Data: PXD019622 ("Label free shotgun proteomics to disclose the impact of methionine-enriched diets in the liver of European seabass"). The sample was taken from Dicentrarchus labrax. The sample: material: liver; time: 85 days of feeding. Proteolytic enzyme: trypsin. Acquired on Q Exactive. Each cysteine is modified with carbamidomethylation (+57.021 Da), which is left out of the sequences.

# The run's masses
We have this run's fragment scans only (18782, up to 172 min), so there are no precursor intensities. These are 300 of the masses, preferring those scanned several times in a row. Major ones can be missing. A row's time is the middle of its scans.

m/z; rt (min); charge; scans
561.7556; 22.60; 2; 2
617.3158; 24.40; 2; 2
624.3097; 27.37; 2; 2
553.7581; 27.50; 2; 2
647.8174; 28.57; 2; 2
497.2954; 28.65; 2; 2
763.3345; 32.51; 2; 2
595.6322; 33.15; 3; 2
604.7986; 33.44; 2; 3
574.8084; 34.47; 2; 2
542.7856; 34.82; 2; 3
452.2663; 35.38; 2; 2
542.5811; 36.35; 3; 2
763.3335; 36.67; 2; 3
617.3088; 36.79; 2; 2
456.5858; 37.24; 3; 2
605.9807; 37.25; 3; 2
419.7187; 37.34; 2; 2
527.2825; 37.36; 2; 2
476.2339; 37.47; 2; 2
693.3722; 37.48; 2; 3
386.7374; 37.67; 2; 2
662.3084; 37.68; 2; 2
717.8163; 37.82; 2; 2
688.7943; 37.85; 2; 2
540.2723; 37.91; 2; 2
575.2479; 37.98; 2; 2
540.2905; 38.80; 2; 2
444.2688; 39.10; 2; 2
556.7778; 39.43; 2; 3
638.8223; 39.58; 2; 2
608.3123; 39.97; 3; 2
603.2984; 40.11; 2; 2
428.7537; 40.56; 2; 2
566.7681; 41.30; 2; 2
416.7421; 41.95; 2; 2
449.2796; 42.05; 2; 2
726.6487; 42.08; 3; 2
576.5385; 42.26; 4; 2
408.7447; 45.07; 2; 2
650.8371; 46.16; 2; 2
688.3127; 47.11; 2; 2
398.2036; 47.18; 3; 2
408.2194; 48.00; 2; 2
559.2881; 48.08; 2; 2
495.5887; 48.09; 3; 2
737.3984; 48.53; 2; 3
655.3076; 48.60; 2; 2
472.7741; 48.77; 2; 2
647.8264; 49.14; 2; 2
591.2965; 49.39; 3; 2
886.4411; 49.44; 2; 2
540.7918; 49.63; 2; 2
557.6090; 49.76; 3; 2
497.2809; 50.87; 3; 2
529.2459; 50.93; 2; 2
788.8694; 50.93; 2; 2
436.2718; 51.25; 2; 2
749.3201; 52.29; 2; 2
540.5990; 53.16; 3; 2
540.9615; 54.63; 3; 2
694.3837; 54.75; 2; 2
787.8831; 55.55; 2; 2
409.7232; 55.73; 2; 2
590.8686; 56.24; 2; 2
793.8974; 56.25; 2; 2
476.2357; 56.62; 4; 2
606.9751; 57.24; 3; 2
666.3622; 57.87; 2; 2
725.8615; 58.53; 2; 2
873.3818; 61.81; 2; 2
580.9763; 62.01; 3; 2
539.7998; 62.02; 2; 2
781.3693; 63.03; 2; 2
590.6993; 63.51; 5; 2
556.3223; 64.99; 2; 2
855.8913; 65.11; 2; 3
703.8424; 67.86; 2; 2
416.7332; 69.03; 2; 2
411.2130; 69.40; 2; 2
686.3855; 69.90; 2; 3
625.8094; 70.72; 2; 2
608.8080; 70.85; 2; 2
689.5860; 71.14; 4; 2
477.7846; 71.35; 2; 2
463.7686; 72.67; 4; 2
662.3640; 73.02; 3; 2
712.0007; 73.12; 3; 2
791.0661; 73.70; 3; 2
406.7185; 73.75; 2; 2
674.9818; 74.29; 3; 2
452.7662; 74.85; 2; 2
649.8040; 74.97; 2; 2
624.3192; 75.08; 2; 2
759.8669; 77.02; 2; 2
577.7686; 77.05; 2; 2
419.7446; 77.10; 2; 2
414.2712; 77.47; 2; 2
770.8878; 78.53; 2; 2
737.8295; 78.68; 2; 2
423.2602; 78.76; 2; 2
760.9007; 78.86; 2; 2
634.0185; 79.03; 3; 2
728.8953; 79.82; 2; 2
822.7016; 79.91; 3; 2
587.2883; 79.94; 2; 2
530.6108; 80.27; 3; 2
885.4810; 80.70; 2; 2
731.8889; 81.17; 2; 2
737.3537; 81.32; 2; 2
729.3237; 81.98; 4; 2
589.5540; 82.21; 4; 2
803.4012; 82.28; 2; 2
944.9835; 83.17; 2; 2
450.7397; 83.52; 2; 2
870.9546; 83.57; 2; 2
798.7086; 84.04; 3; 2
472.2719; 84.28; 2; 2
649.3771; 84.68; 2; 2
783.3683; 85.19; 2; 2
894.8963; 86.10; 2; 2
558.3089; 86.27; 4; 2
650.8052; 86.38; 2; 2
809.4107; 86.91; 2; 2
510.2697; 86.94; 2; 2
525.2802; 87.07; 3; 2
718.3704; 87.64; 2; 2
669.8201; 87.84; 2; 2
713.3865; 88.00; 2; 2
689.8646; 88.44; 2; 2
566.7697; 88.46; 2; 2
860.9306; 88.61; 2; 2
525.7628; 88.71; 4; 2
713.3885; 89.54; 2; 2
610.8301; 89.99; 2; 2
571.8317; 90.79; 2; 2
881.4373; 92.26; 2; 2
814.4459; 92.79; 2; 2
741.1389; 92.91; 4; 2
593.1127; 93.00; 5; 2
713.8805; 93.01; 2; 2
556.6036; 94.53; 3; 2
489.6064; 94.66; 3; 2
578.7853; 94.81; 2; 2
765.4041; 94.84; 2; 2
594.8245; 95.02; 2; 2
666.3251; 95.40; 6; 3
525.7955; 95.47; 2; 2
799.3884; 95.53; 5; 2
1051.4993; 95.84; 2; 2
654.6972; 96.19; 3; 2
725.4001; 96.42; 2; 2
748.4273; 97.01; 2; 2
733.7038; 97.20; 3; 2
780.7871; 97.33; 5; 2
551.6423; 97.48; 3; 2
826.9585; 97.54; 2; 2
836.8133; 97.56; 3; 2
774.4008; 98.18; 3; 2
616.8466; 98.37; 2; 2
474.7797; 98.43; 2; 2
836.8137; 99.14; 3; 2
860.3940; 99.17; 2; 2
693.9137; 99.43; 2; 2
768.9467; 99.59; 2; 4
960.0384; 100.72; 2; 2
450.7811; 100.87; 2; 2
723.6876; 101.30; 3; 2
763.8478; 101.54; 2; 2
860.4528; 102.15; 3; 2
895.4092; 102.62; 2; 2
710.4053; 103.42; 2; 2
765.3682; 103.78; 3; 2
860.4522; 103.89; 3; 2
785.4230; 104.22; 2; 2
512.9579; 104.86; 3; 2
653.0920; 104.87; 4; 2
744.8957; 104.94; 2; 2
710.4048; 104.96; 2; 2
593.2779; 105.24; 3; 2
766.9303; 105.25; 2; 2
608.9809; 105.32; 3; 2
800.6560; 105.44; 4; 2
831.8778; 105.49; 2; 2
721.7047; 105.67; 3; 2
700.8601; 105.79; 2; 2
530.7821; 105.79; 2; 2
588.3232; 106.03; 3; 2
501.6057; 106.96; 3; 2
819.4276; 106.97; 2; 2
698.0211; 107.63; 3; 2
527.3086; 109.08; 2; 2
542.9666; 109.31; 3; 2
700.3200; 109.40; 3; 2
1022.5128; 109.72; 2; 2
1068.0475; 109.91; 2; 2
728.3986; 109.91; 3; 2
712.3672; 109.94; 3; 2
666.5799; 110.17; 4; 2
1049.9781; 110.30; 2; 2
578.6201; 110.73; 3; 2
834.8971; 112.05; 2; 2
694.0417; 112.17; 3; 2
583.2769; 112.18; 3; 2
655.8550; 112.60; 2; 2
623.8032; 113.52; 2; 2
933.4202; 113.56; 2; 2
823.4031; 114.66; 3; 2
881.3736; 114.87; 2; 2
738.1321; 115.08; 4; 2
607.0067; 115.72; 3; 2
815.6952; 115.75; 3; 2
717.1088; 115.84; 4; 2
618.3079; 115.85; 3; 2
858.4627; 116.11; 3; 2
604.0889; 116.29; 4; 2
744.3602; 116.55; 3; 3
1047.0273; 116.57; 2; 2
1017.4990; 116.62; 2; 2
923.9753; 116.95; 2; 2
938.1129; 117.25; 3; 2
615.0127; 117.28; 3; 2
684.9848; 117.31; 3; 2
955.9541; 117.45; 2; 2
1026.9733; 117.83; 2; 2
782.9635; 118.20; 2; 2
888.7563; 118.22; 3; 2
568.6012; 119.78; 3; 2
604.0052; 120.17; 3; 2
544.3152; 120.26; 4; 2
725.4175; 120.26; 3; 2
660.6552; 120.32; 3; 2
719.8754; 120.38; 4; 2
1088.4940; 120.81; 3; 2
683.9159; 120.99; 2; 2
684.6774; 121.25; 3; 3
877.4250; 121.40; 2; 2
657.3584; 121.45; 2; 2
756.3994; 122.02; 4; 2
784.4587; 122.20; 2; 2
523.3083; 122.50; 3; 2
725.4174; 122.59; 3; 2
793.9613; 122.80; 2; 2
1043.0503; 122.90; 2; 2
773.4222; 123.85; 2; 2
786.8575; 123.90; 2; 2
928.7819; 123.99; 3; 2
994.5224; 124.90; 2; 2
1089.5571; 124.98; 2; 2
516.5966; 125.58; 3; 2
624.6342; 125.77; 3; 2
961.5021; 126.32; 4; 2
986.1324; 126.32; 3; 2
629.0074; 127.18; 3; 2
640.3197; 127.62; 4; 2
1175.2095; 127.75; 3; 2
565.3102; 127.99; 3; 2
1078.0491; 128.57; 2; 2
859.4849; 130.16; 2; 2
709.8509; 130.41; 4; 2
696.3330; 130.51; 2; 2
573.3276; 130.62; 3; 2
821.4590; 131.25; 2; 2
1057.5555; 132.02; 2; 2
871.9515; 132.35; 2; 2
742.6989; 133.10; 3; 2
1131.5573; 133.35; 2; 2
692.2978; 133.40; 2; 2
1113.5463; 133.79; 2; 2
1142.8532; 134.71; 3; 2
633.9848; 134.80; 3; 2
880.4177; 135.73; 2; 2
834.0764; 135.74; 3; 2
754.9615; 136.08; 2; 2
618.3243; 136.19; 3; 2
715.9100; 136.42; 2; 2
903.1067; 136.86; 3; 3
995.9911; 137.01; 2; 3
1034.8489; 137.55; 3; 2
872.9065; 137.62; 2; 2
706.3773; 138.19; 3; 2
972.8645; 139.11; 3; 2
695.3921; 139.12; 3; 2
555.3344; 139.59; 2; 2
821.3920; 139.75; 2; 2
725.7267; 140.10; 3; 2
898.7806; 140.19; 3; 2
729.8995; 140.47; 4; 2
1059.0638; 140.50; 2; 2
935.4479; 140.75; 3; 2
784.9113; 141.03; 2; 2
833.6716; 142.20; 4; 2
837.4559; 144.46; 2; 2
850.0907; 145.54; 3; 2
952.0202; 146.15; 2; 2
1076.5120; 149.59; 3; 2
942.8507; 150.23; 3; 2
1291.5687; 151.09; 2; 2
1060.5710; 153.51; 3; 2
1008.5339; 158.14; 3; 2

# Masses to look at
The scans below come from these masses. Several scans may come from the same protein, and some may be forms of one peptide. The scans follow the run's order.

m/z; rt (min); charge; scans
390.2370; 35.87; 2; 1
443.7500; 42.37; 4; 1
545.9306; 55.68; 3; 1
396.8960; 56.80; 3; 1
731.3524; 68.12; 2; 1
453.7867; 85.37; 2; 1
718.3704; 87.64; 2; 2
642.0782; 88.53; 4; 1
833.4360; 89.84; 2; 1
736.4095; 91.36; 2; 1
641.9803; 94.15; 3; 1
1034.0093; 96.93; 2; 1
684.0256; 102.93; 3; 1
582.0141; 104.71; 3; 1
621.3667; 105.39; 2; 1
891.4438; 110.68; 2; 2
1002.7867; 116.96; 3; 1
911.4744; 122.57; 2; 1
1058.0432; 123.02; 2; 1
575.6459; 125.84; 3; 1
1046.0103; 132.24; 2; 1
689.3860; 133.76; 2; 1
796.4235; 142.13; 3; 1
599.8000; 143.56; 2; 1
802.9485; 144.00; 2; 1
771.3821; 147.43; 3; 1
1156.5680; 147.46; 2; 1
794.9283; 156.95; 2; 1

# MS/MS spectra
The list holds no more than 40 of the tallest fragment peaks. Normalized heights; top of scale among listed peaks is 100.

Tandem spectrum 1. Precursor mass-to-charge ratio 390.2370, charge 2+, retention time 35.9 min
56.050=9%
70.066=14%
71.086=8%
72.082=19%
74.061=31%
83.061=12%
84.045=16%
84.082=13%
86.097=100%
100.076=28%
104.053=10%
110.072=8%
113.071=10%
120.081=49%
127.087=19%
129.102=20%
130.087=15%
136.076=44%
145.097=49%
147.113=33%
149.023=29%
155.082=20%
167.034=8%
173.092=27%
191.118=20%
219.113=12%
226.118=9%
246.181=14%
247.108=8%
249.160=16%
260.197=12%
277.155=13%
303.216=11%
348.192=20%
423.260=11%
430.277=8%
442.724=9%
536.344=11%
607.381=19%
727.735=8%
Putative IDs:
1. ATALYIK, probability 0.99
From: Zgc:85777 (zgc:85777, A0A8P4FYT5)
Fragment matches:
86.097	immonium L/I
145.097	a2
136.076	immonium Y
147.113	y1
74.061	immonium T
173.092	b2
155.082	b2-H2O
348.192	int ALY
129.102	y1-H2O
607.381	y5
249.160	int LY-CO
130.087	y1-NH3
84.082	immonium K-NH3
277.155	int LY
260.197	y2
423.260	y3
536.344	y4
226.118	b3-H2O

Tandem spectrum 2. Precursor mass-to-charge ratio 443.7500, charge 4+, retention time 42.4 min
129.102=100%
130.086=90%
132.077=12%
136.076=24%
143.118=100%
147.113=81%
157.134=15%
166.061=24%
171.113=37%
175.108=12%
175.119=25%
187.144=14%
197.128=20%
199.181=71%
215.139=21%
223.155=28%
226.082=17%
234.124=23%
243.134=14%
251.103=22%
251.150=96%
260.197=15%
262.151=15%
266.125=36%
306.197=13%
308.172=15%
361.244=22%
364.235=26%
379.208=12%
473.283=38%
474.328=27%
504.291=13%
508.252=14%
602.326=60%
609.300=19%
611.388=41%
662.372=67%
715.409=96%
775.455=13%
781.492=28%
Putative IDs:
1. LLHQEQNQGLHLTIK, probability 0.95
From: protein-glutamine gamma-glutamyltransferase (TGM2, E6ZFH4)
Fragment matches:
129.102	y1-H2O
130.086	y1-NH3
147.113	y1
199.181	a2
611.388	y5
781.492	y7
474.328	y4
364.235	b3
361.244	y3
260.197	y2
308.172	int GLH
508.252	int LHQE
306.197	y5++
379.208	int LHQ

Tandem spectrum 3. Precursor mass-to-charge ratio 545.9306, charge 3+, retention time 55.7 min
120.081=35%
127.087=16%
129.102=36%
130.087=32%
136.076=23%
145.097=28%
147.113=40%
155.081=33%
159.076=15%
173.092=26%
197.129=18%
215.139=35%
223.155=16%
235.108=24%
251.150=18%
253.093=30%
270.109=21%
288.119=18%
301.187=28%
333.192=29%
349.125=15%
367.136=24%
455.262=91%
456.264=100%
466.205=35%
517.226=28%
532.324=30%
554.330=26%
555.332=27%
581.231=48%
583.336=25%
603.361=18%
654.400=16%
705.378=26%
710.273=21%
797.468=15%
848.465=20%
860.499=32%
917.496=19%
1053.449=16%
Putative IDs:
1. HDNVDEETLHIWK, probability 0.99
From: Plexin b2a, tandem duplicate 1 (LOC127358667, A0A8C4EG40)
Fragment matches:
581.231	b5
147.113	y1
129.102	y1-H2O
466.205	b4
130.087	y1-NH3
253.093	b2
333.192	y2
583.336	y4
367.136	b3
710.273	b6
1053.449	b9
349.125	b3-H2O
797.468	y6

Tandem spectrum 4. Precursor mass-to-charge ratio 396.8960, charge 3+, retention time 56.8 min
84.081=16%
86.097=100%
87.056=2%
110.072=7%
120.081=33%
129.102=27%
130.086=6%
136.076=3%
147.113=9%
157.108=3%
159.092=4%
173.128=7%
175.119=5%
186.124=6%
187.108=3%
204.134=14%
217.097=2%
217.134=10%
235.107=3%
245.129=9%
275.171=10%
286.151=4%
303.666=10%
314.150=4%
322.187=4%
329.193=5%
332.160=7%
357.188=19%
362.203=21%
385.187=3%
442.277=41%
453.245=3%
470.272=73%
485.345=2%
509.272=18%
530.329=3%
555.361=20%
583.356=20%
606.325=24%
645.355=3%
Putative IDs:
1. REALLPFSAGK, probability 0.99
From: Cytochrome P450, family 2, subfamily N, polypeptide 13 (A0A8C4EUE6)
Fragment matches:
86.097	immonium L/I
470.272	b4
442.277	a4
120.081	immonium F
129.102	y1-H2O
606.325	y6
362.203	y4
583.356	b5
555.361	a5
357.188	b3
509.272	y5
84.081	immonium K-NH3
204.134	y2
275.171	y3
217.134	int PF-CO
303.666	y6++
147.113	y1
245.129	int PF
332.160	int PFS
186.124	y2-H2O
130.086	y1-NH3
329.193	a3
314.150	int PFS-H2O
286.151	b2
187.108	y2-NH3
235.107	int FS
453.245	b4-NH3
217.097	int FS-H2O

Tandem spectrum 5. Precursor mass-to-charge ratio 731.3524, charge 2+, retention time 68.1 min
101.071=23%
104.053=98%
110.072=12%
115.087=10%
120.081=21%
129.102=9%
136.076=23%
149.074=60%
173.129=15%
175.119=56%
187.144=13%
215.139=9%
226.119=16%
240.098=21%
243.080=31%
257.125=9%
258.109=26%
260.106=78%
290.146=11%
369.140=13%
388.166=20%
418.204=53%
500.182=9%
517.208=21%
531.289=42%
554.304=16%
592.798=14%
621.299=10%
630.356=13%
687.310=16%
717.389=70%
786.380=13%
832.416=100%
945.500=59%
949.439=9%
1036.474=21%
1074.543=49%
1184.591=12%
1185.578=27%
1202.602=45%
Putative IDs:
1. MQQEIDSVIGADR, probability 0.99
From: Cytochrome P450 2G1 (LOC127363091, A0A8C4ENN1)
Fragment matches:
832.416	y8
104.053	immonium M
260.106	b2
717.389	y7
945.500	y9
175.119	y1
418.204	y4
1074.543	y10
1202.602	y11
531.289	y5
243.080	b2-NH3
1185.578	y11-NH3
258.109	int QE
101.071	immonium Q
517.208	b4
240.098	int QE-H2O
388.166	b3
592.798	y11-H2O++
630.356	y6
1184.591	y11-H2O
290.146	y2
257.125	int QQ
500.182	b4-NH3

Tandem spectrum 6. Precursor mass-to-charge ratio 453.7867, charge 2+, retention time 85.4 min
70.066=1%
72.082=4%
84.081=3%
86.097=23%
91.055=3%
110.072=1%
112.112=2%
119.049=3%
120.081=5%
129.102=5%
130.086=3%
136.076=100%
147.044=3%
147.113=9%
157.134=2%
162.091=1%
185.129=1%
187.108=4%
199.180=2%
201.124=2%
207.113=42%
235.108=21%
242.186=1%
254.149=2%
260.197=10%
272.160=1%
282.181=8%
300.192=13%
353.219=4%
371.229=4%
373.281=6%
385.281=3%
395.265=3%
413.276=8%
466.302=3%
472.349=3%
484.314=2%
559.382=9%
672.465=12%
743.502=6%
Putative IDs:
1. YALSVLIK, probability 0.99
From: Cytochrome P450 2G1 (LOC127363091, A0A8C4ENN1)
Fragment matches:
136.076	immonium Y
207.113	a2
86.097	immonium L/I
235.108	b2
300.192	int LSV
672.465	y6
260.197	y2
559.382	y5
147.113	y1
282.181	int LSV-H2O
413.276	int LSVL
743.502	y7
373.281	y3
129.102	y1-H2O
187.108	int SV
72.082	immonium V
371.229	int ALSV
472.349	y4
84.081	immonium K-NH3
130.086	y1-NH3
201.124	int LS
254.149	int ALS-H2O
157.134	int AL-CO
185.129	int AL
242.186	y2-H2O
272.160	int ALS

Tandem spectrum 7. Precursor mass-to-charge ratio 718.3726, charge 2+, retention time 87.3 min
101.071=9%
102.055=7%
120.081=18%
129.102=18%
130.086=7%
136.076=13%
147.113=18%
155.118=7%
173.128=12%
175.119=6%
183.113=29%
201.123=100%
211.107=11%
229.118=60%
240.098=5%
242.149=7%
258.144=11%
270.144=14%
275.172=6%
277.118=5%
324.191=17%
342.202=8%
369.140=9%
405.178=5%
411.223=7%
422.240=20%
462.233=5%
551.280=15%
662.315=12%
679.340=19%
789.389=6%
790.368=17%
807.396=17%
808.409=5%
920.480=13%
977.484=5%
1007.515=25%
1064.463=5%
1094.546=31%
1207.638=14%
Putative IDs:
1. EVLSSLQQEFQK, probability 0.99
From: Prefoldin subunit 6 (pfdn6, A0A8C4I0C5)
Fragment matches:
201.123	a2
229.118	b2
1094.546	y9
1007.515	y8
422.240	y3
679.340	y5
147.113	y1
129.102	y1-H2O
120.081	immonium F
324.191	b3-H2O
807.396	y6
790.368	y6-NH3
551.280	y4
1207.638	y10
920.480	y7
662.315	y5-NH3
211.107	b2-H2O
258.144	y2-NH3
101.071	immonium Q
342.202	b3
242.149	int LQ
411.223	b4-H2O
130.086	y1-NH3
102.055	a1
789.389	y6-H2O
275.172	y2
405.178	int QEF
277.118	int EF

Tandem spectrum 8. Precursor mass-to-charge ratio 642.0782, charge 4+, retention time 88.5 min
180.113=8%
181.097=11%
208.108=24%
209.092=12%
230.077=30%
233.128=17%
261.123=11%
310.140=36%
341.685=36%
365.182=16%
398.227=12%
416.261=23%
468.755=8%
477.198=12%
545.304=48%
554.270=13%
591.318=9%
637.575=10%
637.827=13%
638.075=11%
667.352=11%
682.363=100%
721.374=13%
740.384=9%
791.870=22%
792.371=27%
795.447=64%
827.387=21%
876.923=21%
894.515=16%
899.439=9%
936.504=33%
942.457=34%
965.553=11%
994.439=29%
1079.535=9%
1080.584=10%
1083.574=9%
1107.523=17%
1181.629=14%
Putative IDs:
1. QPTMADRPNLPYTDAVIHEIQR, probability 0.90
From: Cytochrome P450, family 2, subfamily N, polypeptide 13 (A0A8C4EUE6)
Fragment matches:
682.363	y5
795.447	y6
545.304	y4
341.685	y5++
310.140	b3-NH3
994.439	b9-NH3
792.371	b14-H2O++ iso1
208.108	b2-H2O
416.261	y3
791.870	b14-H2O++
876.923	b16-H2O++
827.387	b15-H2O++
233.128	int PY-CO
1107.523	b10-NH3
894.515	y7
1181.629	y10
721.374	y12++
554.270	b10-NH3++
637.827	precursor-NH3++++
209.092	b2-NH3
398.227	y6++
477.198	int PYTD
261.123	int PY
965.553	y8
638.075	precursor-NH3++++ iso1
1080.584	y9
637.575	precursor-H2O++++
591.318	y10++

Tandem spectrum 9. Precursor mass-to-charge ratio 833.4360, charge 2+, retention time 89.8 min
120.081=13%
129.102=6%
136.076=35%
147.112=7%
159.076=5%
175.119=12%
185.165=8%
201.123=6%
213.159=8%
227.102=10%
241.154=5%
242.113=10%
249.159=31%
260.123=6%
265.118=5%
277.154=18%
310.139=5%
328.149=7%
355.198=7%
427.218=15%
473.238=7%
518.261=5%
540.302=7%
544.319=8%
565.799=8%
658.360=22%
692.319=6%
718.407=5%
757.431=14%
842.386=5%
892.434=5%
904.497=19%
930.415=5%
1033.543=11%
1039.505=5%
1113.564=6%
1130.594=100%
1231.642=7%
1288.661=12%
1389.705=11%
Putative IDs:
1. LYTGTPEFVNGLQAR, probability 0.99
From: Ergosterol biosynthesis 28 homolog (A0A8P4G388)
Fragment matches:
1130.594	y10
136.076	immonium Y
249.159	a2
658.360	y6
904.497	y8
277.154	b2
757.431	y7
120.081	immonium F
1288.661	y12
175.119	y1
1389.705	y13
1033.543	y9
227.102	int PE
242.113	int TGT-H2O
544.319	y5
565.799	y10++
328.149	int TPE
473.238	int PEFV
1231.642	y11
1113.564	y10-NH3
260.123	int TGT
518.261	b5-H2O
159.076	int TG
310.139	int TPE-H2O
265.118	int YT

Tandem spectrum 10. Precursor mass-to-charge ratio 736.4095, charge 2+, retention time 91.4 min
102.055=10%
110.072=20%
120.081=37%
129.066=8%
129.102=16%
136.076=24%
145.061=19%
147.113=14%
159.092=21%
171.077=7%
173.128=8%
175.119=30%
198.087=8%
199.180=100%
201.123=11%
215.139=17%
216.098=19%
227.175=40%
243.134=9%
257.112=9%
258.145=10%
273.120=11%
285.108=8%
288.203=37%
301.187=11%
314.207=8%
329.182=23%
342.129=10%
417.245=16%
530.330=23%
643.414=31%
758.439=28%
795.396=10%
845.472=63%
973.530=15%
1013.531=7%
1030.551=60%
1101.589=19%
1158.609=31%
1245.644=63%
Putative IDs:
1. ILSGAGQSDILELR, probability 0.99
From: P-type phospholipid transporter (LOC127354138, A0A8C4HAU3)
Fragment matches:
199.180	a2
845.472	y7
1245.644	y12
1030.551	y9
227.175	b2
288.203	y2
1158.609	y11
643.414	y5
175.119	y1
758.439	y6
530.330	y4
329.182	int LSGA
216.098	int QS
1101.589	y10
145.061	int SG
215.139	int LE-CO
417.245	y3
973.530	y8
201.123	int LS
273.120	int GQS
258.145	int LSG
102.055	immonium E
243.134	int LE
173.128	int LS-CO
198.087	int QS-H2O
129.066	int GA
314.207	b3
1013.531	y9-NH3

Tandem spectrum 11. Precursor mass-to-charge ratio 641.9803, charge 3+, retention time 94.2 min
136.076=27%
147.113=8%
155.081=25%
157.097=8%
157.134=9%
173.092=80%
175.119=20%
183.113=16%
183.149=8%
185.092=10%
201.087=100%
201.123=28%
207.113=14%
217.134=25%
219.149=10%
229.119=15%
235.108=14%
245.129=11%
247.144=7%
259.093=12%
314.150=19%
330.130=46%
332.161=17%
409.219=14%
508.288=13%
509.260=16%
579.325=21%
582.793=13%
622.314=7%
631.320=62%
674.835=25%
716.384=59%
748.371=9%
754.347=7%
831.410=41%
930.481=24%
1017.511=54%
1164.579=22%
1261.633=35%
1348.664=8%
Putative IDs:
1. AEEVFSPFSVDHAVYAR, probability 0.99
From: Myosin IHb (myo1hb, A0A8C4I6B6)
Fragment matches:
201.087	b2
173.092	a2
631.320	y11++
716.384	y6
1017.511	y9
330.130	b3
831.410	y7
1261.633	y11
201.123	int EV-CO
136.076	immonium Y
217.134	int PF-CO
674.835	y12++
930.481	y8
1164.579	y10
579.325	y5
175.119	y1
314.150	int FSP-H2O
332.161	int FSP
509.260	y9++
229.119	int EV
235.108	int FS
409.219	y3
207.113	int FS-CO
508.288	y4
582.793	y10++
259.093	int EE
245.129	int PF
219.149	int VF-CO
185.092	int SP
748.371	y13++
1348.664	y12
157.097	int SP-CO
622.314	y11-H2O++
247.144	int VF

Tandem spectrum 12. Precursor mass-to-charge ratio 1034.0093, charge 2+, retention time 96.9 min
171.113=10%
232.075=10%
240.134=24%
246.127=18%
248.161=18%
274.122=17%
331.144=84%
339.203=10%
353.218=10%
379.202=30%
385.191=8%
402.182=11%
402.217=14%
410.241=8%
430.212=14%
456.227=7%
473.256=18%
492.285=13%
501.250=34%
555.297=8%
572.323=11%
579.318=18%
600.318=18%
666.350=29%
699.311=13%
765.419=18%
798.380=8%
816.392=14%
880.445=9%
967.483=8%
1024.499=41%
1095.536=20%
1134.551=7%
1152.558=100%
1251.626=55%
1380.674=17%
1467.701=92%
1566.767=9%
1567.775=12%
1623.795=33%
Putative IDs:
1. VACLGVSEVGAGSDVSSIMTK, probability 0.99
From: Zgc:85777 (zgc:85777, A0A8P4FYT5)
Fragment matches:
1152.558	y12
1467.701	y15
331.144	b3
1251.626	y13
1024.499	y10
501.250	b5
1623.795	y17
379.202	y3
666.350	y6
1095.536	y11
600.318	b6
246.127	int CL-CO
473.256	a5
765.419	y7
579.318	y5
248.161	y2
274.122	int CL
1380.674	y14
430.212	int CLGV
816.392	b8
492.285	y4
1567.775	y16 iso1
572.323	a6
402.182	int ACLG
232.075	int AC
171.113	b2
1566.767	y16
880.445	y8
798.380	b8-H2O
967.483	y9
1134.551	y12-H2O

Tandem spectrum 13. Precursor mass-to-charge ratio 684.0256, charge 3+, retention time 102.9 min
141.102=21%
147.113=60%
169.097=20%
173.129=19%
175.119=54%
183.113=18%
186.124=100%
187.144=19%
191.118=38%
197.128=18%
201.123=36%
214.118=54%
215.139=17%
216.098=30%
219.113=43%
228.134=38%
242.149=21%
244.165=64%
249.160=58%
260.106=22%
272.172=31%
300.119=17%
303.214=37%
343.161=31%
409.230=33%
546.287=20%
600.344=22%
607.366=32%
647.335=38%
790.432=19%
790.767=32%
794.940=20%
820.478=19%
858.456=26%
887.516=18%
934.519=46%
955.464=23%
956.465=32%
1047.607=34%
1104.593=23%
Putative IDs:
1. NVEFPSDTLINNVVVHPR, probability 0.99
From: Plexin b2a, tandem duplicate 1 (LOC127358667, A0A8C4EG40)
Fragment matches:
186.124	a2
214.118	b2
175.119	y1
934.519	y8
1047.607	y9
409.230	y3
607.366	y5
343.161	b3
272.172	y2
820.478	y7
300.119	int PSD

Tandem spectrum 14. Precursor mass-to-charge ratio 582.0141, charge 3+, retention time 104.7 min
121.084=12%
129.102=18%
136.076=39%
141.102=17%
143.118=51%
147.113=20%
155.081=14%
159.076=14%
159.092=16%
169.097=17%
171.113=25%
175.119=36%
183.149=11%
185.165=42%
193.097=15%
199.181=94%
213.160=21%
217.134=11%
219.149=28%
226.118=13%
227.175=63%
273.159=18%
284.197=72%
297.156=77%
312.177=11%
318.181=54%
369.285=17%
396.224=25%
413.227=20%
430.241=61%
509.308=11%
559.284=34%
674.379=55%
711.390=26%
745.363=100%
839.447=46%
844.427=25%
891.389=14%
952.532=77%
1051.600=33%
Putative IDs:
1. LLGIPAQVLQQGLTHR, probability 0.99
From: Myosin IHb (myo1hb, A0A8C4I6B6)
Fragment matches:
199.181	a2
297.156	int PAQ
952.532	y8
284.197	b3
227.175	b2
674.379	y12++
839.447	y7
175.119	y1
1051.600	y9
711.390	y6
396.224	int PAQV
413.227	y3
312.177	y2
509.308	int PAQVL

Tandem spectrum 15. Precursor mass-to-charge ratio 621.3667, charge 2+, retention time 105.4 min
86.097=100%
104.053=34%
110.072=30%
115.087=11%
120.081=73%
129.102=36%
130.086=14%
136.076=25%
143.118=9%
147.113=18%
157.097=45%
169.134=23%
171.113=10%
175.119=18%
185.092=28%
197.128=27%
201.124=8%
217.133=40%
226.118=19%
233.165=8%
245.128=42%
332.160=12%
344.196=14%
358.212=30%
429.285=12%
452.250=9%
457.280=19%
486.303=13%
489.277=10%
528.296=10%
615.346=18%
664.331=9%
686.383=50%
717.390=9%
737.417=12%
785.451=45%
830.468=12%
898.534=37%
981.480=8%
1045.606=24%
Putative IDs:
1. VPFLVAETLPR, probability 0.99
From: 5'-AMP-activated protein kinase catalytic subunit alpha-1 (prkaa1, A0A8C4I529)
Fragment matches:
86.097	immonium L/I
120.081	immonium F
686.383	y6
785.451	y7
245.128	int PF
217.133	int PF-CO
898.534	y8
358.212	int PFL
197.128	b2
1045.606	y9
169.134	a2
457.280	b4
615.346	y5
175.119	y1
344.196	b3
486.303	y4
429.285	a4
171.113	int VA
143.118	int VA-CO

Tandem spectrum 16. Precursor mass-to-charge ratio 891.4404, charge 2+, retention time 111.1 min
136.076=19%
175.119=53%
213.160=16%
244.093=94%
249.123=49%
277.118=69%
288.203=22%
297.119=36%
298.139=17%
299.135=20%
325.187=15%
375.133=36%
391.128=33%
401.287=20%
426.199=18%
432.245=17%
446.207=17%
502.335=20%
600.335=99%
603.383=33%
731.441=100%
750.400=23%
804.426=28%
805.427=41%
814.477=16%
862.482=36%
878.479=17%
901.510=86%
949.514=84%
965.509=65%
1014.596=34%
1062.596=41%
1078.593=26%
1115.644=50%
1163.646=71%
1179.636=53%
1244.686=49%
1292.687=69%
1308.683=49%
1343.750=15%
Putative IDs:
1. FEIGDGENLGFPAGVEK selected as M+3, probability 0.85
2. something else, probability 0.15
From: peptidylprolyl isomerase (fkbp4, A0A8C4IJJ5)
Fragment matches:
600.335	y6
277.118	b2
249.123	a2
805.427	y8 iso1
804.426	y8
432.245	y4

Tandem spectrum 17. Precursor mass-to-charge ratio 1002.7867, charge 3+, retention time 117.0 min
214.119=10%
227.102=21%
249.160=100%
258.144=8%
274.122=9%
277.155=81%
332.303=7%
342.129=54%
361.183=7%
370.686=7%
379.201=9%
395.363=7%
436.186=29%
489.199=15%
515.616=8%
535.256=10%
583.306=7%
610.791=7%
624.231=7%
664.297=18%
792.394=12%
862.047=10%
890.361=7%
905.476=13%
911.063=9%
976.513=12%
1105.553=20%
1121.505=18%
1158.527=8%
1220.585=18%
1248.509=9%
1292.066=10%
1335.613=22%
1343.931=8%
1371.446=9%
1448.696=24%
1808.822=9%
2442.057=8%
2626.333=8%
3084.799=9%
Putative IDs:
1. YLFPEDPSYSNNMIDDEALKEVCEK, probability 0.99
From: 5'-AMP-activated protein kinase catalytic subunit alpha-1 (prkaa1, A0A8C4I529)
Fragment matches:
249.160	a2
277.155	b2
342.129	int PED
436.186	y3
1448.696	y12
1335.613	y11
227.102	int PE
1105.553	y9
664.297	y5
1220.585	y10
1121.505	y19++
489.199	int FPED
905.476	y7
976.513	y8
792.394	y6
535.256	y4
1292.066	y22++
258.144	y2-H2O
610.791	y10++

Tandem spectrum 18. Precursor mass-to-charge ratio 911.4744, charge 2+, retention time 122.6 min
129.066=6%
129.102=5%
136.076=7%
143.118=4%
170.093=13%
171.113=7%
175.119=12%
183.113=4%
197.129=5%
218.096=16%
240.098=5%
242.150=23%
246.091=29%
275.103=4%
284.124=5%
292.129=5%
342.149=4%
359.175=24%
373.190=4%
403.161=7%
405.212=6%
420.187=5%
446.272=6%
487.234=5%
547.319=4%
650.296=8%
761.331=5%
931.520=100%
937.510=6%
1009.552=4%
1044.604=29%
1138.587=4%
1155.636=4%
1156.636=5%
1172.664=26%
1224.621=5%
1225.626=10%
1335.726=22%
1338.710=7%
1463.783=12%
Putative IDs:
1. NMLQYQLPSSLTSLAR, probability 0.90
From: P-type phospholipid transporter (LOC127354138, A0A8C4HAU3)
Fragment matches:
931.520	y9
246.091	b2
1044.604	y10
1172.664	y11
359.175	b3
242.150	int LQ
1335.726	y12
218.096	a2
1463.783	y13
175.119	y1
650.296	b5
136.076	immonium Y
405.212	int LQY
446.272	y4
761.331	b6-NH3
1156.636	y11-NH3 iso1
487.234	b4
292.129	int QY
420.187	int QYQ
342.149	b3-NH3
1155.636	y11-NH3
547.319	y5
373.190	int MLQ

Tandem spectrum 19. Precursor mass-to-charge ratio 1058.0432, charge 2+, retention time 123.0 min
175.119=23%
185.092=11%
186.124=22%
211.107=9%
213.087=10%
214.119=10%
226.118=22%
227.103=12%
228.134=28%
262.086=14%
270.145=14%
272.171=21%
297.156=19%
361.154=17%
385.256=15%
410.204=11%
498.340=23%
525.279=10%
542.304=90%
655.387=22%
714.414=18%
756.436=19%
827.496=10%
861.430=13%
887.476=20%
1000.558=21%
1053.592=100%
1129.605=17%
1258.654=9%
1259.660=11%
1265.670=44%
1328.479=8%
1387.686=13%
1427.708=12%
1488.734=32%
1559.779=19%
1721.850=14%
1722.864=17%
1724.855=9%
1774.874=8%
Putative IDs:
1. LNINTATEEELMTLPGVNR, probability 0.99
From: Endonuclease/exonuclease/phosphatase family domain-containing protein 1 (eepd1, A0A8C4GMF8)
Fragment matches:
542.304	y5
1488.734	y13
228.134	b2
175.119	y1
655.387	y6
186.124	int VN-CO
1000.558	y9
887.476	y8
1559.779	y14
756.436	y7
1129.605	y10
1387.686	y12
1259.660	y11 iso1
214.119	int VN
525.279	y5-NH3
1258.654	y11
211.107	b2-NH3
1774.874	y16

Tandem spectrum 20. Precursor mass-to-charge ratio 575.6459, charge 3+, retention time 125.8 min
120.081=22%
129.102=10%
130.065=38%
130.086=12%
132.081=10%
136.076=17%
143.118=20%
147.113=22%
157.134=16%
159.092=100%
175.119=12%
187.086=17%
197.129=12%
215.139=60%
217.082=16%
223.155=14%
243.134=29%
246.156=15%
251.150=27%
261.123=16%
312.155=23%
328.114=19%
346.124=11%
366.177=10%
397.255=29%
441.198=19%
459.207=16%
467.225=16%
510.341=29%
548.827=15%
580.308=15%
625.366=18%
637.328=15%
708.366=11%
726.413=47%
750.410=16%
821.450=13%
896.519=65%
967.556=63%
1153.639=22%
Putative IDs:
1. LEDTLWAGLTDLHIK, probability 0.99
From: Acetyl-CoA acyltransferase 2 (acaa2, A0A8C4E4R1)
Fragment matches:
159.092	immonium W
896.519	y8
967.556	y9
215.139	a2
726.413	y6
243.134	b2
510.341	y4
397.255	y3
251.150	int LH
147.113	y1
1153.639	y10
328.114	int EDT-H2O
441.198	b4-H2O
625.366	y5
217.082	int DT
459.207	b4
467.225	int TDLH
223.155	int LH-CO
130.086	y1-NH3
346.124	int EDT
129.102	y1-H2O
366.177	int DLH

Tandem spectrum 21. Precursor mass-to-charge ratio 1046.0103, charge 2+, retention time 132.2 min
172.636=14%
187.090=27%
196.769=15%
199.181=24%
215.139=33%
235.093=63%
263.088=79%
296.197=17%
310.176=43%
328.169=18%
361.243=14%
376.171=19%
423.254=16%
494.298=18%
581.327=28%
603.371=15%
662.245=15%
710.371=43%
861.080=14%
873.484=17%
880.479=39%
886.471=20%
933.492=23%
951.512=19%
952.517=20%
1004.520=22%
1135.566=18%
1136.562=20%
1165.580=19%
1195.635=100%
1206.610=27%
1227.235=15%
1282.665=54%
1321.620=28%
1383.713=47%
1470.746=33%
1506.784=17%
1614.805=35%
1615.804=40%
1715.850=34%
Putative IDs:
1. MMLTGSSTSPFAGIESAIYK, probability 0.99
From: Transmembrane protein 38B (tmem38b, A0A8C4GE83)
Fragment matches:
1195.635	y11
263.088	b2
235.093	a2
1282.665	y12
1383.713	y13
310.176	y2
710.371	y6
1615.804	y16 iso1
880.479	y8
1614.805	y16
1715.850	y17
1470.746	y14
215.139	int LT
581.327	y5
952.517	y9 iso1
376.171	b3
951.512	y9
494.298	y4

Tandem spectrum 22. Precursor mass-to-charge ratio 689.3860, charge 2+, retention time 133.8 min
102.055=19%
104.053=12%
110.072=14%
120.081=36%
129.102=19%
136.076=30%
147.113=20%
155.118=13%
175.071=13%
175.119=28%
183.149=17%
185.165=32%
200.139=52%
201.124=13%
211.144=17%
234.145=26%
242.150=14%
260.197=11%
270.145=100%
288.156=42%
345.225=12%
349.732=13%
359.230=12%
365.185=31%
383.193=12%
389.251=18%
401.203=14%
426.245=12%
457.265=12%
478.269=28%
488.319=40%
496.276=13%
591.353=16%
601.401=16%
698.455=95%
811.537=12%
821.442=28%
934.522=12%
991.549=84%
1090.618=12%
Putative IDs:
1. SSLVGLTEILMSK, probability 0.99
From: Myosin IHb (myo1hb, A0A8C4I6B6)
Fragment matches:
270.145	b3-H2O
991.549	y9
288.156	b3
365.185	y3
478.269	y4
821.442	y7
234.145	y2
147.113	y1
102.055	immonium E
129.102	y1-H2O
591.353	y5
401.203	int GLTE
496.276	y9++
201.124	int SL
175.071	b2
457.265	int LTEI
104.053	immonium M
934.522	y8
1090.618	y10

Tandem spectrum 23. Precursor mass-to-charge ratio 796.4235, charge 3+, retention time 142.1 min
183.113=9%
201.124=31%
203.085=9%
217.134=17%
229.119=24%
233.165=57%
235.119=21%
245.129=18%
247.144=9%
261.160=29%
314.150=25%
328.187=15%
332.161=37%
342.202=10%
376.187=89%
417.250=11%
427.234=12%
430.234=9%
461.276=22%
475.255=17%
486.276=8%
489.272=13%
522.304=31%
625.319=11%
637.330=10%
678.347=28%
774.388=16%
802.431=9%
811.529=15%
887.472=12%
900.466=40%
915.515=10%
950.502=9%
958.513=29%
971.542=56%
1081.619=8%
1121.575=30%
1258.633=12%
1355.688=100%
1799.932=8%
Putative IDs:
1. FLDIVPFSLPHYALHDISFR, probability 0.99
From: Cytochrome P450 2G1 (LOC127363091, A0A8C4ENN1)
Fragment matches:
1355.688	y11
376.187	b3
233.165	a2
900.466	y15++
332.161	int PFS
201.124	int SL
522.304	y4
1121.575	y9
261.160	b2
958.513	y8
678.347	y11++
314.150	int PFS-H2O
229.119	int LD
461.276	a4
235.119	int PH
245.129	int PF
217.134	int PF-CO
774.388	y6
328.187	int DIV
489.272	b4
887.472	y7
1258.633	y10
342.202	int LDI
637.330	y5
183.113	int SL-H2O
1799.932	y15

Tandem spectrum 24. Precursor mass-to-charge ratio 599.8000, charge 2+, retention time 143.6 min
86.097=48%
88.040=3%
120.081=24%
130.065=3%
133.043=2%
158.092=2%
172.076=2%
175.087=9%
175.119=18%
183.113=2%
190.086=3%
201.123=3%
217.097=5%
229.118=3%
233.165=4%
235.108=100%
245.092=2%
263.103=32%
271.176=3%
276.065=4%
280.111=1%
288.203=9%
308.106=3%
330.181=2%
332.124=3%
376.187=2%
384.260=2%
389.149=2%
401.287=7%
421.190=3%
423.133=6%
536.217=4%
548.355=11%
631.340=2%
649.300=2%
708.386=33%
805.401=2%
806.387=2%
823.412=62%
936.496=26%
Putative IDs:
1. DFIDCFLIR, probability 0.99
From: Cytochrome P450 2G1 (LOC127363091, A0A8C4ENN1)
Fragment matches:
235.108	a2
823.412	y6
86.097	immonium L/I
708.386	y5
263.103	b2
936.496	y7
120.081	immonium F
175.119	y1
548.355	y4
288.203	y2
401.287	y3
423.133	int DCF
536.217	int FIDC
276.065	int DC
88.040	a1
421.190	int CFL
271.176	y2-NH3
201.123	int ID-CO
308.106	int CF
229.118	int ID
133.043	immonium C(cam)
245.092	b2-H2O
389.149	int IDC
376.187	b3
806.387	y6-NH3
805.401	y6-H2O
384.260	y3-NH3
158.092	y1-NH3
280.111	int CF-CO

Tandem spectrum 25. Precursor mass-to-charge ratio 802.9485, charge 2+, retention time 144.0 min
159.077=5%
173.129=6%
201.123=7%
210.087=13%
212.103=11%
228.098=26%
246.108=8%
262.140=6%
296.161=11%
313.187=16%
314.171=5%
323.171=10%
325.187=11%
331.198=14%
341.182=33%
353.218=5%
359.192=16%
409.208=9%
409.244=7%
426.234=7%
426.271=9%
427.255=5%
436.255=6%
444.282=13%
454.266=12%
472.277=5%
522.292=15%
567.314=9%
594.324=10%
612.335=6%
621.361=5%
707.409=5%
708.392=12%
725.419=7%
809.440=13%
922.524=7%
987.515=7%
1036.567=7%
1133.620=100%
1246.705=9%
Putative IDs:
1. GTSLLPNLTSVLFDK, probability 0.99
From: Cytochrome P450, family 2, subfamily N, polypeptide 13 (A0A8C4EUE6)
Fragment matches:
1133.620	y10
341.182	b4-H2O
228.098	b3-H2O
359.192	b4
522.292	y4
331.198	a4
444.282	a5
809.440	y7
708.392	y6
454.266	b5-H2O
212.103	int PN
325.187	int LPN
1246.705	y11
567.314	y10++
409.208	y3
246.108	b3
201.123	int SL
922.524	y8
1036.567	y9
426.234	int PNLT
612.335	int PNLTSV
173.129	int SL-CO
262.140	y2
159.077	b2
472.277	b5
621.361	y5

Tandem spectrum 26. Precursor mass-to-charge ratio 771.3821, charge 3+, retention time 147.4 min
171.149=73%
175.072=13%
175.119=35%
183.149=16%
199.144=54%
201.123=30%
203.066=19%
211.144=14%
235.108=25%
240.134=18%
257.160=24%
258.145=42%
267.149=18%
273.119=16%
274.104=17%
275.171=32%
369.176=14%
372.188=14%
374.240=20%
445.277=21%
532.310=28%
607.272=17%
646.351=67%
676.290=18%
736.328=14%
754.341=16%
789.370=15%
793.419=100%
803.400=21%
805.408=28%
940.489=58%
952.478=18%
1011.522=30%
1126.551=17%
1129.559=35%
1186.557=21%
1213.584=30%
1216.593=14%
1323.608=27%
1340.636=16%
Putative IDs:
1. VVFSGSLDFFSDAFFNSAVQK, probability 0.99
From: Dolichyl-diphosphooligosaccharide--protein glycosyltransferase 48 kDa subunit (A0A8C4GMC9)
Fragment matches:
793.419	y7
171.149	a2
646.351	y6
940.489	y8
199.144	b2
258.145	y2-NH3
275.171	y2
1011.522	y9
201.123	int SL
1213.584	y11
532.310	y5
805.408	b8
235.108	int FS
257.160	y2-H2O
445.277	y4
374.240	y3
203.066	int SD
952.478	b9
1126.551	y10
274.104	int SDA
273.119	int NSA
372.188	int NSAV
175.072	int SD-CO

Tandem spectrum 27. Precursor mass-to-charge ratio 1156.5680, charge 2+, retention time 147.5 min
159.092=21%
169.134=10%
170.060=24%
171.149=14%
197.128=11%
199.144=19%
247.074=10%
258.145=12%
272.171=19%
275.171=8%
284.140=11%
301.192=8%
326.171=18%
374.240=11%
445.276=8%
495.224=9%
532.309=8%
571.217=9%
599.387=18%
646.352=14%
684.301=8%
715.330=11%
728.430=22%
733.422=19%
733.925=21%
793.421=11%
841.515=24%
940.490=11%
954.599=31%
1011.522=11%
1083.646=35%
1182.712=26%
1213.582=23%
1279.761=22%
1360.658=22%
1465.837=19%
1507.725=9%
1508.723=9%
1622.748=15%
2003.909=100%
The same neutral mass as scan 26, at another charge and at about the same time. Shared peaks include that scan's y3, y4, y5, y6, y7, y8, y9 and y11.
Putative IDs:
1. VVFSGSLDFFSDAFFNSAVQK, probability 0.99
From: Dolichyl-diphosphooligosaccharide--protein glycosyltransferase 48 kDa subunit (A0A8C4GMC9)
Fragment matches:
1213.582	y11
1360.658	y12
199.144	b2
1622.748	y14
646.352	y6
171.149	a2
258.145	y2-NH3
793.421	y7
1011.522	y9
374.240	y3
940.490	y8
1508.723	y13 iso1
1507.725	y13
532.309	y5
445.276	y4
275.171	y2

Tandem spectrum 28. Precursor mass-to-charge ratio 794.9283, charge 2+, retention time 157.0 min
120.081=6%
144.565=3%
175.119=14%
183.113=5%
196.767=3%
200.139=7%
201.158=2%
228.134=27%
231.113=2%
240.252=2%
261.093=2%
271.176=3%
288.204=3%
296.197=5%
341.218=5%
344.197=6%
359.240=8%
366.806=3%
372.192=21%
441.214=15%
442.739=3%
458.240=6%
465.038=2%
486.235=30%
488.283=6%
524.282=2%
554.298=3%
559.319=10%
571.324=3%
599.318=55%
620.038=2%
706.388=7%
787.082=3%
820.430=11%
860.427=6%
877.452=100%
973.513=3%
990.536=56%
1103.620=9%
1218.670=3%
Putative IDs:
1. [Gln->pyro-Glu]-QFLNLLGNFAEALR, probability 0.99
From: Cytochrome P450 2G1 (LOC127363091, A0A8C4ENN1)
Fragment matches:
877.452	y8
990.536	y9
599.318	b5
486.235	b4
228.134	int LN
372.192	b3
175.119	y1
820.430	y7
559.319	y5
1103.620	y10
359.240	y3
200.139	int LN-CO
706.388	y6
120.081	immonium F
458.240	a4
344.197	a3
488.283	y4
860.427	y8-NH3
341.218	int LNL
973.513	y9-NH3
271.176	y2-NH3
288.204	y2
571.324	a5
231.113	a2

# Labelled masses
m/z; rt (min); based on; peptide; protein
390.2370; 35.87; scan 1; ATALYIK; Zgc:85777 (A0A8P4FYT5)
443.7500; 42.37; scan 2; LLHQEQNQGLHLTIK; TGM2
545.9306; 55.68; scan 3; HDNVDEETLHIWK; Plexin b2a, tandem duplicate 1 (A0A8C4EG40)
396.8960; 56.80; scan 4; REALLPFSAGK; Cytochrome P450, family 2, subfamily N, polypeptide 13 (A0A8C4EUE6)
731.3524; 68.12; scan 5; MQQEIDSVIGADR; Cytochrome P450 2G1 (A0A8C4ENN1)
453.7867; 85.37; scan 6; YALSVLIK; Cytochrome P450 2G1 (A0A8C4ENN1)
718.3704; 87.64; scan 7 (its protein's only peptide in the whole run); EVLSSLQQEFQK; pfdn6 (rests on one peptide)
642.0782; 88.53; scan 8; QPTMADRPNLPYTDAVIHEIQR; Cytochrome P450, family 2, subfamily N, polypeptide 13 (A0A8C4EUE6)
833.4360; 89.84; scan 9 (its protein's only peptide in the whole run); LYTGTPEFVNGLQAR; Ergosterol biosynthesis 28 homolog (A0A8P4G388) (rests on one peptide)
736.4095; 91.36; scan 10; ILSGAGQSDILELR; P-type phospholipid transporter (A0A8C4HAU3)
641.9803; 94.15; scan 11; AEEVFSPFSVDHAVYAR; myo1hb
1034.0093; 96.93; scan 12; VACLGVSEVGAGSDVSSIMTK; Zgc:85777 (A0A8P4FYT5)
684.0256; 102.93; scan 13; NVEFPSDTLINNVVVHPR; Plexin b2a, tandem duplicate 1 (A0A8C4EG40)
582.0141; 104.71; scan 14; LLGIPAQVLQQGLTHR; myo1hb
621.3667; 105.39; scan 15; VPFLVAETLPR; prkaa1
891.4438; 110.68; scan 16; FEIGDGENLGFPAGVEK selected as M+3; fkbp4
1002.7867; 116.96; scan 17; YLFPEDPSYSNNMIDDEALKEVCEK; prkaa1
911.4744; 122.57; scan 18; NMLQYQLPSSLTSLAR; P-type phospholipid transporter (A0A8C4HAU3)
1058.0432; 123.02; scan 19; LNINTATEEELMTLPGVNR; eepd1
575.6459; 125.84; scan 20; LEDTLWAGLTDLHIK; acaa2
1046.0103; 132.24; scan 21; MMLTGSSTSPFAGIESAIYK; tmem38b
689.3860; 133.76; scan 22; SSLVGLTEILMSK; myo1hb
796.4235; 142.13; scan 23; FLDIVPFSLPHYALHDISFR; Cytochrome P450 2G1 (A0A8C4ENN1)
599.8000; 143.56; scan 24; DFIDCFLIR; Cytochrome P450 2G1 (A0A8C4ENN1)
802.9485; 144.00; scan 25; GTSLLPNLTSVLFDK; Cytochrome P450, family 2, subfamily N, polypeptide 13 (A0A8C4EUE6)
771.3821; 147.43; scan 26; VVFSGSLDFFSDAFFNSAVQK; Dolichyl-diphosphooligosaccharide--protein glycosyltransferase 48 kDa subunit (A0A8C4GMC9)
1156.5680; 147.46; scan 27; VVFSGSLDFFSDAFFNSAVQK; Dolichyl-diphosphooligosaccharide--protein glycosyltransferase 48 kDa subunit (A0A8C4GMC9)
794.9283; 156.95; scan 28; [Gln->pyro-Glu]-QFLNLLGNFAEALR; Cytochrome P450 2G1 (A0A8C4ENN1)

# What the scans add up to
- Scans 1 and 12: 2 peptides of Zgc:85777 (zgc:85777, A0A8P4FYT5). These scans cover residues 171-191 and 353-359 of its 434 residues.
- Scans 3 and 13: 2 peptides of Plexin b2a, tandem duplicate 1 (LOC127358667, A0A8C4EG40). These scans cover residues 26-43 and 1695-1707 of its 1865 residues.
- Scans 4, 8 and 25: 3 peptides of Cytochrome P450, family 2, subfamily N, polypeptide 13 (A0A8C4EUE6). These scans cover residues 346-367, 394-408 and 432-442 of its 498 residues.
- Scans 5, 6, 23, 24 and 28: 5 peptides of Cytochrome P450 2G1 (LOC127363091, A0A8C4ENN1). These scans cover residues 195-208, 264-272, 310-317, 325-337 and 360-379 of its 492 residues.
- Scans 10 and 18: 2 peptides of P-type phospholipid transporter (LOC127354138, A0A8C4HAU3). These scans cover residues 1921-1934 and 2193-2208 of its 2281 residues.
- Scans 11, 14 and 22: 3 peptides of Myosin IHb (myo1hb, A0A8C4I6B6). These scans cover residues 317-332, 338-354 and 577-589 of its 1038 residues.
- Scans 15 and 17: 2 peptides of 5'-AMP-activated protein kinase catalytic subunit alpha-1 (prkaa1, A0A8C4I529). These scans cover residues 288-312 and 387-397 of its 585 residues.